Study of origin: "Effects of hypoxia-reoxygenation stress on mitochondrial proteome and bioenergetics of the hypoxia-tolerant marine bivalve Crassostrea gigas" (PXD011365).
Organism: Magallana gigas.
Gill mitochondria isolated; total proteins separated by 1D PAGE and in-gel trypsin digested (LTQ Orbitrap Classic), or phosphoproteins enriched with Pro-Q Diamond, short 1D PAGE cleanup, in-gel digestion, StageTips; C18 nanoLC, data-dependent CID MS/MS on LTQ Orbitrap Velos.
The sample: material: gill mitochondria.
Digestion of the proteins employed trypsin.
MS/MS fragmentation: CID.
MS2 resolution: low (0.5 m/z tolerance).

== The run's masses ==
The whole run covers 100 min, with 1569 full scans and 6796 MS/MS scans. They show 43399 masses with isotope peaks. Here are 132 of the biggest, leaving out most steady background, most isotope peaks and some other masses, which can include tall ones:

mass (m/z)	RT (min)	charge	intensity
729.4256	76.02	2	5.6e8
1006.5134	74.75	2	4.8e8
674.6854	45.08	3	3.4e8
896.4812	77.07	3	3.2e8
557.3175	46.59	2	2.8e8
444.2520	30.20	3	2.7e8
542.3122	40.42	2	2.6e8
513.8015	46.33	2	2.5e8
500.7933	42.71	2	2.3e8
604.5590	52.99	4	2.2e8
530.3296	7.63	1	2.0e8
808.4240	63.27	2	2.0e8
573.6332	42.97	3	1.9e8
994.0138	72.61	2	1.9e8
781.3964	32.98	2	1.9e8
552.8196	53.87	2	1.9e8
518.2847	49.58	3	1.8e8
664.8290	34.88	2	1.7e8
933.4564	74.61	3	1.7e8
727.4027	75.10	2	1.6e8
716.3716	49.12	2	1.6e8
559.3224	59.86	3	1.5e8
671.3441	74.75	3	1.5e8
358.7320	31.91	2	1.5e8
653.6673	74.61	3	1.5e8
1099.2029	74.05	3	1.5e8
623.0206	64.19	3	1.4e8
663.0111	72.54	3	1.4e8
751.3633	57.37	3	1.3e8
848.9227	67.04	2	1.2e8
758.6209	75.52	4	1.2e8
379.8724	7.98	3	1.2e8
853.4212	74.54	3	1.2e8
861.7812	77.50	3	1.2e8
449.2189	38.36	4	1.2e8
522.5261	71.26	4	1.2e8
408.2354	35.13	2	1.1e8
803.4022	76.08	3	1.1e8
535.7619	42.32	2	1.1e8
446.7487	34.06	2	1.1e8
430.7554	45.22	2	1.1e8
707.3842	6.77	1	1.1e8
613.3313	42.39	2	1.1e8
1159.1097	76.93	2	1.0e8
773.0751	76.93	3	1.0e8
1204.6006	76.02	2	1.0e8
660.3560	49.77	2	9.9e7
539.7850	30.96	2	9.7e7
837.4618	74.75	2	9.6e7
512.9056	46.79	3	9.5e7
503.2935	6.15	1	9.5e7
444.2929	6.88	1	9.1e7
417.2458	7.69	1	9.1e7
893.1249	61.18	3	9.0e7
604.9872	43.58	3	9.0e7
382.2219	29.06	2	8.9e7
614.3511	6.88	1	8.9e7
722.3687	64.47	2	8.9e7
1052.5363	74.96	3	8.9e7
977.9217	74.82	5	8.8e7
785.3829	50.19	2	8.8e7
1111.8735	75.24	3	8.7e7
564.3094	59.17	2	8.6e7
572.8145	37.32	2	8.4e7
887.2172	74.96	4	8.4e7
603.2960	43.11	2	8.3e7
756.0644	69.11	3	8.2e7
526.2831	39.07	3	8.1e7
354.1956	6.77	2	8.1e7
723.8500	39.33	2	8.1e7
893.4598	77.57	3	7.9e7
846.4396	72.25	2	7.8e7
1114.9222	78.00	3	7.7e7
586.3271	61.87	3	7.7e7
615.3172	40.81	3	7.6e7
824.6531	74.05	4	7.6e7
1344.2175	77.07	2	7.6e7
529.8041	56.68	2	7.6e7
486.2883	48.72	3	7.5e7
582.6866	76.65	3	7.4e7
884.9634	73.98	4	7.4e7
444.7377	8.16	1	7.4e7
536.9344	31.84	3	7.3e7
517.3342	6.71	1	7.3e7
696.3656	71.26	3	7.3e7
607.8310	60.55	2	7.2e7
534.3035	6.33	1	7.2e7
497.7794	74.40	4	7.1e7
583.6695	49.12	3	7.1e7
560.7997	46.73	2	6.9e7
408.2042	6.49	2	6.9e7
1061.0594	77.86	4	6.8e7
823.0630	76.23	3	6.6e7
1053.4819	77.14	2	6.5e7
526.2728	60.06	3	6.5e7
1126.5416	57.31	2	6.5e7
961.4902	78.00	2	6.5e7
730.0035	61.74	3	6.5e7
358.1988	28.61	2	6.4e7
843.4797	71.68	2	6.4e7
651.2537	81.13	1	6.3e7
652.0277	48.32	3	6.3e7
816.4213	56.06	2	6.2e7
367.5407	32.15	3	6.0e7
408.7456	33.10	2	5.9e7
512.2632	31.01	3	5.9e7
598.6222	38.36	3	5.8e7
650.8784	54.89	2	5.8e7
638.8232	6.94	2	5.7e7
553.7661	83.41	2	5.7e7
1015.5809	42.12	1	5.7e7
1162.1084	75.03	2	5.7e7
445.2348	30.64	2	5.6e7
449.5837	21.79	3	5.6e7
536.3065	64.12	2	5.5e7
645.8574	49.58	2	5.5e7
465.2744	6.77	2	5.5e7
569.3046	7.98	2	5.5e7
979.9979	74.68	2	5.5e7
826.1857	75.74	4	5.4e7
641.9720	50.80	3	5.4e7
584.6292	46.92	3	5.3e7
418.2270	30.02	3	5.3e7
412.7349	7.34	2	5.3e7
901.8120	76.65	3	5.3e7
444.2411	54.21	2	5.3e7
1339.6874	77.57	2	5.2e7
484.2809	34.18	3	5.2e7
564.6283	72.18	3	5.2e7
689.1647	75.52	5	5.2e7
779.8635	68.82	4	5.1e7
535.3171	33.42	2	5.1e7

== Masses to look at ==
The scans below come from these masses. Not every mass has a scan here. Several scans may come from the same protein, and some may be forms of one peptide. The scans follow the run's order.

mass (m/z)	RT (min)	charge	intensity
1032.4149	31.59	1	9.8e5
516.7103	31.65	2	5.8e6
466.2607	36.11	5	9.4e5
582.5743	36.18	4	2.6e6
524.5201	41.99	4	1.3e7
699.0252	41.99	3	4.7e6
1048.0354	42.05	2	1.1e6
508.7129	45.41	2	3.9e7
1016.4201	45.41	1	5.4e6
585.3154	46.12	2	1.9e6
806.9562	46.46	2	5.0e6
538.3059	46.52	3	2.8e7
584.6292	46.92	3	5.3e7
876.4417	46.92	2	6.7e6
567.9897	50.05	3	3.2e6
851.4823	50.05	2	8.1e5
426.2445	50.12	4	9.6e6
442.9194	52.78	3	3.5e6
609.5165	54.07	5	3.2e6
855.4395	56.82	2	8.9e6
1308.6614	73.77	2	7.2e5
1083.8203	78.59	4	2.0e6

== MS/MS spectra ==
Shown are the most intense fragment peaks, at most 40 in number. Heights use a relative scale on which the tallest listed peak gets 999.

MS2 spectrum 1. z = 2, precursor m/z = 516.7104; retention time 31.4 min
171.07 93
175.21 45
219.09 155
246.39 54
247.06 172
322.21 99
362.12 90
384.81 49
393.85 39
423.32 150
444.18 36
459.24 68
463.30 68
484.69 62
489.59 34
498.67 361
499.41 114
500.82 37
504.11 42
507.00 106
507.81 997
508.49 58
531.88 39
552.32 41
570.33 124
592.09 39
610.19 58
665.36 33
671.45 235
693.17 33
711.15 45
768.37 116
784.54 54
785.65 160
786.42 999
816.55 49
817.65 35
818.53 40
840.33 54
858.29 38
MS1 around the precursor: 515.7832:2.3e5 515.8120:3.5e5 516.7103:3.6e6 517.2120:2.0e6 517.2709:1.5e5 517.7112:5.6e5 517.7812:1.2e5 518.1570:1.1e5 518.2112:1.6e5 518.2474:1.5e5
First choice: DMDTM[+15.9949]TFR, 99%
Source protein: methylmalonate-semialdehyde dehydrogenase (CoA acylating) (CGI_10016140, K1R252, Magallana gigas)
Fragment matches: [(786.42, "y6"), (507.81, "precursor-H2O^2"), (671.45, "y5"), (247.06, "b2"), (219.09, "a2"), (423.32, "y3"), (570.33, "y4"), (768.37, "y6-H2O"), (322.21, "y2"), (362.12, "b3"), (459.24, "y7^2"), (463.30, "b4"), (610.19, "b5"), (840.33, "b7-H2O"), (175.21, "y1"), (711.15, "b6"), (552.32, "y4-H2O"), (393.85, "y6^2"), (858.29, "b7")]

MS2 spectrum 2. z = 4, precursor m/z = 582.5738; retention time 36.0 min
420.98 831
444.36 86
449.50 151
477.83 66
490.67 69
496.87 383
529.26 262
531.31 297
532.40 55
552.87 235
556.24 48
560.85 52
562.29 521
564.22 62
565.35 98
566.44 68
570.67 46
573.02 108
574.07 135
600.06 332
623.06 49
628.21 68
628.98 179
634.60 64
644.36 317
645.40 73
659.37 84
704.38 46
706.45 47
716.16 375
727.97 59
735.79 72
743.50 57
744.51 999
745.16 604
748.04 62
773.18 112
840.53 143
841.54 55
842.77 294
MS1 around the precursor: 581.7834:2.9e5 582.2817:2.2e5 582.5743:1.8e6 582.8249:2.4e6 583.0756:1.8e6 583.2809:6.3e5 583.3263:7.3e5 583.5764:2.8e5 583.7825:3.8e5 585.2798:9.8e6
First choice: KLKVNAGHEPGADLGPVISPEAK, 90%
Source protein: methylmalonate-semialdehyde dehydrogenase (CoA acylating) (CGI_10016140, K1R252, Magallana gigas)
Fragment matches: [(744.51, "b15^2"), (420.98, "y8^2"), (562.29, "b17^3"), (496.87, "b15^3"), (716.16, "b14^2"), (600.06, "b18^3"), (644.36, "y6"), (531.31, "y5"), (842.77, "b17^2"), (628.98, "b19^3"), (449.50, "y9^2"), (840.53, "y8"), (565.35, "b5-H2O"), (444.36, "y4"), (659.37, "b13^2"), (645.40, "y6 M+1"), (743.50, "y7"), (841.54, "y8 M+1"), (532.40, "y5 M+1")]

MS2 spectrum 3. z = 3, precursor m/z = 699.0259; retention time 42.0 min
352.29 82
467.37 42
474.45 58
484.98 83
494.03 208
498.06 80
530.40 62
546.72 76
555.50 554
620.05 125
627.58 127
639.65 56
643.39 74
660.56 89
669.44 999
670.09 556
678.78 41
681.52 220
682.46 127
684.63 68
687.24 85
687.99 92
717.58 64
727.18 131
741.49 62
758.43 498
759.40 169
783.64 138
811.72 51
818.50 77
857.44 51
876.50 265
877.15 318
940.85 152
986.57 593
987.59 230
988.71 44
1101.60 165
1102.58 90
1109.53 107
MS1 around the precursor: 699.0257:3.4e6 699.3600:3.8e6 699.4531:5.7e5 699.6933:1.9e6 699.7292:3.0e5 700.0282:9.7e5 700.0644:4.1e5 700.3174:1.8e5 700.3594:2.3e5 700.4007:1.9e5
First choice: TNKWIDVHDPATNEVVTR, 99%
Source protein: methylmalonate-semialdehyde dehydrogenase (CoA acylating) (CGI_10016140, K1R252, Magallana gigas)
Fragment matches: [(669.44, "y12^2"), (986.57, "y9"), (555.50, "b9^2"), (758.43, "b6"), (876.50, "y15^2"), (987.59, "y9 M+1"), (494.03, "y9^2"), (759.40, "b6 M+1"), (1101.60, "y10"), (940.85, "y16^2"), (783.64, "y14^2"), (727.18, "y13^2"), (627.58, "y16^3"), (620.05, "y11^2"), (1109.53, "b9"), (1102.58, "y10 M+1"), (660.56, "y12-H2O^2"), (484.98, "y9-H2O^2 or y13^3"), (498.06, "b8^2"), (818.50, "y7"), (643.39, "b5"), (717.58, "y6"), (530.40, "b4"), (741.49, "b6-NH3"), (474.45, "y4"), (639.65, "b11^2"), (857.44, "b7"), (811.72, "b14^2")]

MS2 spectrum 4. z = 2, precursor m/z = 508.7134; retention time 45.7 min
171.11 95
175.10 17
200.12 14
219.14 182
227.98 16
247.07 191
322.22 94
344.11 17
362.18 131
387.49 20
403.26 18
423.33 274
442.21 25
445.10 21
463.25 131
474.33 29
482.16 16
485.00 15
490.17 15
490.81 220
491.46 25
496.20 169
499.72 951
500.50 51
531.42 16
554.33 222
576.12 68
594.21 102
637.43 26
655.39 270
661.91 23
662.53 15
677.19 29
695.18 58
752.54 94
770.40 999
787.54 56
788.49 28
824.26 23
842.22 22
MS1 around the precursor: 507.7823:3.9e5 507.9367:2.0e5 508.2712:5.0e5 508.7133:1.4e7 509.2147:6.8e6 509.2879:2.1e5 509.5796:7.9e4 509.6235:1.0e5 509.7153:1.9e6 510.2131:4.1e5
Against scan 1, the neutral mass is about 15.99 Da lighter. Recurring here: that scan's b2, b3, b4, y2 and y3. Shifted by that mass: that scan's b5 to 594.21, b6 to 695.18, b7 to 842.22, y4 to 554.33, y5 to 655.39.
First choice: DMDTMTFR, 99%
Source protein: methylmalonate-semialdehyde dehydrogenase (CoA acylating) (CGI_10016140, K1R252, Magallana gigas)
Fragment matches: [(770.40, "y6"), (499.72, "precursor-H2O^2"), (423.33, "y3"), (655.39, "y5"), (554.33, "y4"), (247.07, "b2"), (219.14, "a2"), (463.25, "b4"), (362.18, "b3"), (594.21, "b5"), (322.22, "y2"), (576.12, "b5-H2O"), (695.18, "b6"), (677.19, "b6-H2O"), (637.43, "y5-H2O"), (442.21, "y7-H2O^2"), (824.26, "b7-H2O"), (842.22, "b7"), (445.10, "b4-H2O"), (344.11, "b3-H2O")]

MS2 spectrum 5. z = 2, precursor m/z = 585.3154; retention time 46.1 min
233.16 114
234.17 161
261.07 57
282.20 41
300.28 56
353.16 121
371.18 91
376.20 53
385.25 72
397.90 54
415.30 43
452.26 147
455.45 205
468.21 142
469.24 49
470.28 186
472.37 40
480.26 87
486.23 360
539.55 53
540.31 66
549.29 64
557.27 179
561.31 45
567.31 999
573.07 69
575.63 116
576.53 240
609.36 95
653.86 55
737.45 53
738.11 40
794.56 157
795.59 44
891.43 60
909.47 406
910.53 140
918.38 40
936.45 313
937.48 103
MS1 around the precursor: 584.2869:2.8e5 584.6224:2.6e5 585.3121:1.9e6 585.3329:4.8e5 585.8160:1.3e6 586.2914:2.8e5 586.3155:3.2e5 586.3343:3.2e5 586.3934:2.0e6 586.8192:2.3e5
First choice: FIDGKFVESK, 99%
Source protein: methylmalonate-semialdehyde dehydrogenase (CoA acylating) (CGI_10016140, K1R252, Magallana gigas)
Fragment matches: [(909.47, "y8"), (936.45, "b8"), (576.53, "precursor-H2O^2"), (455.45, "y8^2"), (234.17, "y2"), (794.56, "y7"), (910.53, "y8 M+1"), (233.16, "a2"), (937.48, "b8 M+1"), (609.36, "y5"), (891.43, "y8-H2O"), (261.07, "b2"), (397.90, "y7^2"), (376.20, "b3"), (737.45, "y6"), (561.31, "b5"), (795.59, "y7 M+1"), (415.30, "b4-H2O")]

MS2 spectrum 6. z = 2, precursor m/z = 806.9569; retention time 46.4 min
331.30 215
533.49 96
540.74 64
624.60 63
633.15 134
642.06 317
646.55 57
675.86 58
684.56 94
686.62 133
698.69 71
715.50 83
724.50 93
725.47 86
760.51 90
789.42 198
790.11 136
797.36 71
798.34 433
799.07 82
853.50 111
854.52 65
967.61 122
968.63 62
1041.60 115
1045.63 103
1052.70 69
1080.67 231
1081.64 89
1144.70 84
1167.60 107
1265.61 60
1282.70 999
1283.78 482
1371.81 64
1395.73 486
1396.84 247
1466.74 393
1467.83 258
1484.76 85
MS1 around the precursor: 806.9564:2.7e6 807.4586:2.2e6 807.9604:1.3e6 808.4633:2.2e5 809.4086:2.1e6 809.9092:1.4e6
First choice: LQNLVRENLSDIAK, 99%
Source protein: methylmalonate-semialdehyde dehydrogenase (CoA acylating) (CGI_10016140, K1R252, Magallana gigas)
Fragment matches: [(1282.70, "b11"), (1395.73, "b12"), (1283.78, "b11 M+1"), (798.34, "precursor-H2O^2"), (1466.74, "b13"), (642.06, "b11^2"), (1467.83, "b13 M+1"), (1396.84, "b12 M+1"), (1080.67, "b9"), (331.30, "y3"), (686.62, "y12^2"), (967.61, "b8"), (853.50, "b7"), (1167.60, "b10"), (1045.63, "y9"), (533.49, "y5"), (724.50, "b6"), (760.51, "y7"), (1081.64, "b9 M+1"), (1144.70, "y10"), (698.69, "b12^2"), (1052.70, "a9"), (854.52, "b7 M+1"), (1371.81, "y12"), (540.74, "b9^2"), (968.63, "b8 M+1"), (1265.61, "b11-NH3"), (646.55, "y6")]

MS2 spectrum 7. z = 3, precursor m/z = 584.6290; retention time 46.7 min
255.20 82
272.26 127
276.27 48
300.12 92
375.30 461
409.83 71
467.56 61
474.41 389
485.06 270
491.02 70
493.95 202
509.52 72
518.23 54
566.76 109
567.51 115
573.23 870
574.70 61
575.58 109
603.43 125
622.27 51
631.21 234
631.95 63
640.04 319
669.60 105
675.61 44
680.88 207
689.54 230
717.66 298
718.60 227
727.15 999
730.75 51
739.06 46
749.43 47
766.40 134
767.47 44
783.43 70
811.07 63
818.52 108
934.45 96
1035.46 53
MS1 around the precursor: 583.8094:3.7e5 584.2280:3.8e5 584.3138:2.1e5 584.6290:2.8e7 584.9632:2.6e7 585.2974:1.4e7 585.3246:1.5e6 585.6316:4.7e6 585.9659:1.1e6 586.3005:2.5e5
Compared with scan 3, the neutral mass is about 343.19 Da lighter. The peaks in common include scan 3's y4, y7, y9^2, y12^2, y13^2 and y14^2. Shifted by that mass, divided by the ion's charge: scan 3's b5 to 300.12 (b2 here), b9 to 766.40 (b6 here), b14^2 to 640.04 (b11^2 here).
First choice: WIDVHDPATNEVVTR, 99%
Source protein: methylmalonate-semialdehyde dehydrogenase (CoA acylating) (CGI_10016140, K1R252, Magallana gigas)
Fragment matches: [(727.15, "y13^2"), (375.30, "y3"), (474.41, "y4"), (640.04, "b11^2"), (485.06, "y9-H2O^2 or y13^3"), (689.54, "b12^2"), (493.95, "y9^2"), (766.40, "b6"), (272.26, "a2"), (603.43, "y5"), (575.58, "b10^2"), (818.52, "y7"), (669.60, "y12^2"), (934.45, "b8"), (300.12, "b2"), (509.52, "b9-H2O^2"), (409.83, "y7^2"), (783.43, "y14^2"), (518.23, "b9^2"), (1035.46, "b9"), (276.27, "y2"), (739.06, "b13^2"), (767.47, "b6 M+1")]

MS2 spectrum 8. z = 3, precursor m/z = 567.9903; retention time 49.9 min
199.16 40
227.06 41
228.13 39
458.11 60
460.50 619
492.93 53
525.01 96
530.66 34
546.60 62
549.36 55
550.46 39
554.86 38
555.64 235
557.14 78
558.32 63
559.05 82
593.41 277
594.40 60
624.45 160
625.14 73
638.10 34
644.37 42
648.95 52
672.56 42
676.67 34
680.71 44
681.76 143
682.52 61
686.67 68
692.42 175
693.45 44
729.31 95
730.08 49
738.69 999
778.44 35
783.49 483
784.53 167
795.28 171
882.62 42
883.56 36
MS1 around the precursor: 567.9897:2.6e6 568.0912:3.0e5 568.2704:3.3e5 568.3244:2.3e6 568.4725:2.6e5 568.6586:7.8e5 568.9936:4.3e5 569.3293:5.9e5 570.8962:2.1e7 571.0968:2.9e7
First choice: ILLDGRDVKVPGYEK, 99%
Source protein: methylmalonate-semialdehyde dehydrogenase (CoA acylating) (CGI_10016140, K1R252, Magallana gigas)
Fragment matches: [(738.69, "y13^2"), (460.50, "y8^2"), (783.49, "b7"), (593.41, "y5"), (555.64, "b10^2"), (692.42, "y6"), (795.28, "y14^2"), (784.53, "b7 M+1"), (624.45, "y11^2"), (681.76, "y12^2"), (594.40, "y5 M+1"), (693.45, "y6 M+1"), (882.62, "b8"), (199.16, "a2"), (778.44, "b14^2")]

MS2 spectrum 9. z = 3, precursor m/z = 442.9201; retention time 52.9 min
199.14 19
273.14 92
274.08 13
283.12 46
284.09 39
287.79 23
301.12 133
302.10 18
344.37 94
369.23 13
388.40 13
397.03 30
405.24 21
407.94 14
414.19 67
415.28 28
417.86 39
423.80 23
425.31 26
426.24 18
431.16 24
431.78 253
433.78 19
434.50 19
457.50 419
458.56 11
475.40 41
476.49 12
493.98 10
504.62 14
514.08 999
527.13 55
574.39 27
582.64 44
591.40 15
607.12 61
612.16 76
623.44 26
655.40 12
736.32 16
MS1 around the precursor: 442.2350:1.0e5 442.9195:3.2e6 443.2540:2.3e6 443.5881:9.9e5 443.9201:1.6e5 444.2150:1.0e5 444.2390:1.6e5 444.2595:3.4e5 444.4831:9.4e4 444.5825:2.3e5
First choice: NWIPELVEKAK, 99%
Source protein: methylmalonate-semialdehyde dehydrogenase (CoA acylating) (CGI_10016140, K1R252, Magallana gigas)
Fragment matches: [(514.08, "y9^2"), (457.50, "y8^2"), (301.12, "b2"), (344.37, "y6^2"), (273.14, "a2 or y7^3"), (414.19, "b3"), (607.12, "y10^2"), (283.12, "b2-H2O"), (475.40, "y4"), (417.86, "b7-H2O^2"), (574.39, "y5"), (287.79, "y5^2"), (476.49, "y4 M+1")]

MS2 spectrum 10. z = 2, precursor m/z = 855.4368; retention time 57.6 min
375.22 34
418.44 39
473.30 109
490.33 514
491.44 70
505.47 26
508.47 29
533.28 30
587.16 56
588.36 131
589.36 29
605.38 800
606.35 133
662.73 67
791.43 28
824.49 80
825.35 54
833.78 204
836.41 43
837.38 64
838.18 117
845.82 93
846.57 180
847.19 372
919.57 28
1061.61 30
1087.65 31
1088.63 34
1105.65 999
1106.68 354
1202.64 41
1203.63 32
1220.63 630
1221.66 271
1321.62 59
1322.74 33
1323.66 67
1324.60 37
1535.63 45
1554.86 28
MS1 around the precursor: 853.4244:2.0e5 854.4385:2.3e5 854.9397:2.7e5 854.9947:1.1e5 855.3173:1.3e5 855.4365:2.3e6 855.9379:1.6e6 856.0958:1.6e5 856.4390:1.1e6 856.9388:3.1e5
First choice: RAFDDWSQTTILTR, 90%
Source protein: methylmalonate-semialdehyde dehydrogenase (CoA acylating) (CGI_10016140, K1R252, Magallana gigas)
Fragment matches: [(1105.65, "y9"), (605.38, "b5"), (1220.63, "y10"), (490.33, "b4"), (1106.68, "y9 M+1"), (1221.66, "y10 M+1"), (846.57, "precursor-H2O^2"), (606.35, "b5 M+1"), (588.36, "b5-NH3"), (473.30, "b4-NH3"), (491.44, "b4 M+1"), (1321.62, "b11"), (587.16, "b5-H2O"), (1202.64, "y10-H2O"), (1088.63, "y9-NH3"), (375.22, "b3"), (1322.74, "b11 M+1"), (1087.65, "y9-H2O"), (589.36, "b5-NH3 M+1"), (919.57, "y8"), (791.43, "b6")]

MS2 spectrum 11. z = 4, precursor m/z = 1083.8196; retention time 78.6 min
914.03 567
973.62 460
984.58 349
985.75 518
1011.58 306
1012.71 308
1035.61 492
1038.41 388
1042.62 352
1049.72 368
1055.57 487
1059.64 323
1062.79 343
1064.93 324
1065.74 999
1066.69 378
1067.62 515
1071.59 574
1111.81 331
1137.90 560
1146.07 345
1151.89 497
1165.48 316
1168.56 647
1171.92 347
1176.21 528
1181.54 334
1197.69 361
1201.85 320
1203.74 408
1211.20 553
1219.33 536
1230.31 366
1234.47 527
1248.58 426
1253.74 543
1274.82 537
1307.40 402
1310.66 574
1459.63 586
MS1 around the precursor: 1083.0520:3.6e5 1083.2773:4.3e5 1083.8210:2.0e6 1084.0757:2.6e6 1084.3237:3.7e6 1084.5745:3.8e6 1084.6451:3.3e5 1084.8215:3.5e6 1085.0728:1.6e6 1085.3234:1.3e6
First choice: VPLGVTAGITPFNFPAMIPLWMFPMALVTGNTSLMKPSER, 60%
Source protein: methylmalonate-semialdehyde dehydrogenase (CoA acylating) (CGI_10016140, K1R252, Magallana gigas), if the peptide is right
Fragment matches: [(1459.63, "y26^2"), (1310.66, "y23^2"), (1253.74, "y22^2")]

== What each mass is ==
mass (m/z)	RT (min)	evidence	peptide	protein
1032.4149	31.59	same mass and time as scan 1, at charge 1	DMDTM[+15.9949]TFR	methylmalonate-semialdehyde dehydrogenase (CoA acylating) (K1R252)
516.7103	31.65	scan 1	DMDTM[+15.9949]TFR	methylmalonate-semialdehyde dehydrogenase (CoA acylating) (K1R252)
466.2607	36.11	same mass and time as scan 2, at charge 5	KLKVNAGHEPGADLGPVISPEAK	methylmalonate-semialdehyde dehydrogenase (CoA acylating) (K1R252)
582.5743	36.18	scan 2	KLKVNAGHEPGADLGPVISPEAK	methylmalonate-semialdehyde dehydrogenase (CoA acylating) (K1R252)
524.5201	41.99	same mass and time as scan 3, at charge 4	TNKWIDVHDPATNEVVTR	methylmalonate-semialdehyde dehydrogenase (CoA acylating) (K1R252)
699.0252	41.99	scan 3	TNKWIDVHDPATNEVVTR	methylmalonate-semialdehyde dehydrogenase (CoA acylating) (K1R252)
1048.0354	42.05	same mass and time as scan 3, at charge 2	TNKWIDVHDPATNEVVTR	methylmalonate-semialdehyde dehydrogenase (CoA acylating) (K1R252)
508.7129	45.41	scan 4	DMDTMTFR	methylmalonate-semialdehyde dehydrogenase (CoA acylating) (K1R252)
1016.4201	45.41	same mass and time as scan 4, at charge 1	DMDTMTFR	methylmalonate-semialdehyde dehydrogenase (CoA acylating) (K1R252)
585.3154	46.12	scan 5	FIDGKFVESK	methylmalonate-semialdehyde dehydrogenase (CoA acylating) (K1R252)
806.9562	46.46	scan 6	LQNLVRENLSDIAK	methylmalonate-semialdehyde dehydrogenase (CoA acylating) (K1R252)
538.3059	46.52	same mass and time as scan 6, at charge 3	LQNLVRENLSDIAK	methylmalonate-semialdehyde dehydrogenase (CoA acylating) (K1R252)
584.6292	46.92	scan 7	WIDVHDPATNEVVTR	methylmalonate-semialdehyde dehydrogenase (CoA acylating) (K1R252)
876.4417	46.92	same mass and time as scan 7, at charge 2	WIDVHDPATNEVVTR	methylmalonate-semialdehyde dehydrogenase (CoA acylating) (K1R252)
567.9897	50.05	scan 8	ILLDGRDVKVPGYEK	methylmalonate-semialdehyde dehydrogenase (CoA acylating) (K1R252)
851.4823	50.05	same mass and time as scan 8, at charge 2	ILLDGRDVKVPGYEK	methylmalonate-semialdehyde dehydrogenase (CoA acylating) (K1R252)
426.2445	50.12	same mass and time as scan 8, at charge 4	ILLDGRDVKVPGYEK	methylmalonate-semialdehyde dehydrogenase (CoA acylating) (K1R252)
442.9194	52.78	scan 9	NWIPELVEKAK	methylmalonate-semialdehyde dehydrogenase (CoA acylating) (K1R252)
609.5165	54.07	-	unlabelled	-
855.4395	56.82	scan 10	RAFDDWSQTTILTR	methylmalonate-semialdehyde dehydrogenase (CoA acylating) (K1R252)
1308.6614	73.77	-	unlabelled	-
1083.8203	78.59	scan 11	VPLGVTAGITPFNFPAMIPLWMFPMALVTGNTSLMKPSER (uncertain)	methylmalonate-semialdehyde dehydrogenase (CoA acylating) (K1R252), if the peptide is right

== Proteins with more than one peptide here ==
- Scans 1, 2, 3, 4, 5, 6, 7, 8, 9 and 10: 9 peptides of methylmalonate-semialdehyde dehydrogenase (CoA acylating) (CGI_10016140, K1R252, Magallana gigas). These scans cover residues 34-61, 79-92, 99-112, 157-164, 322-355 and 372-386 of its 525 residues. Scan 11 may belong here too.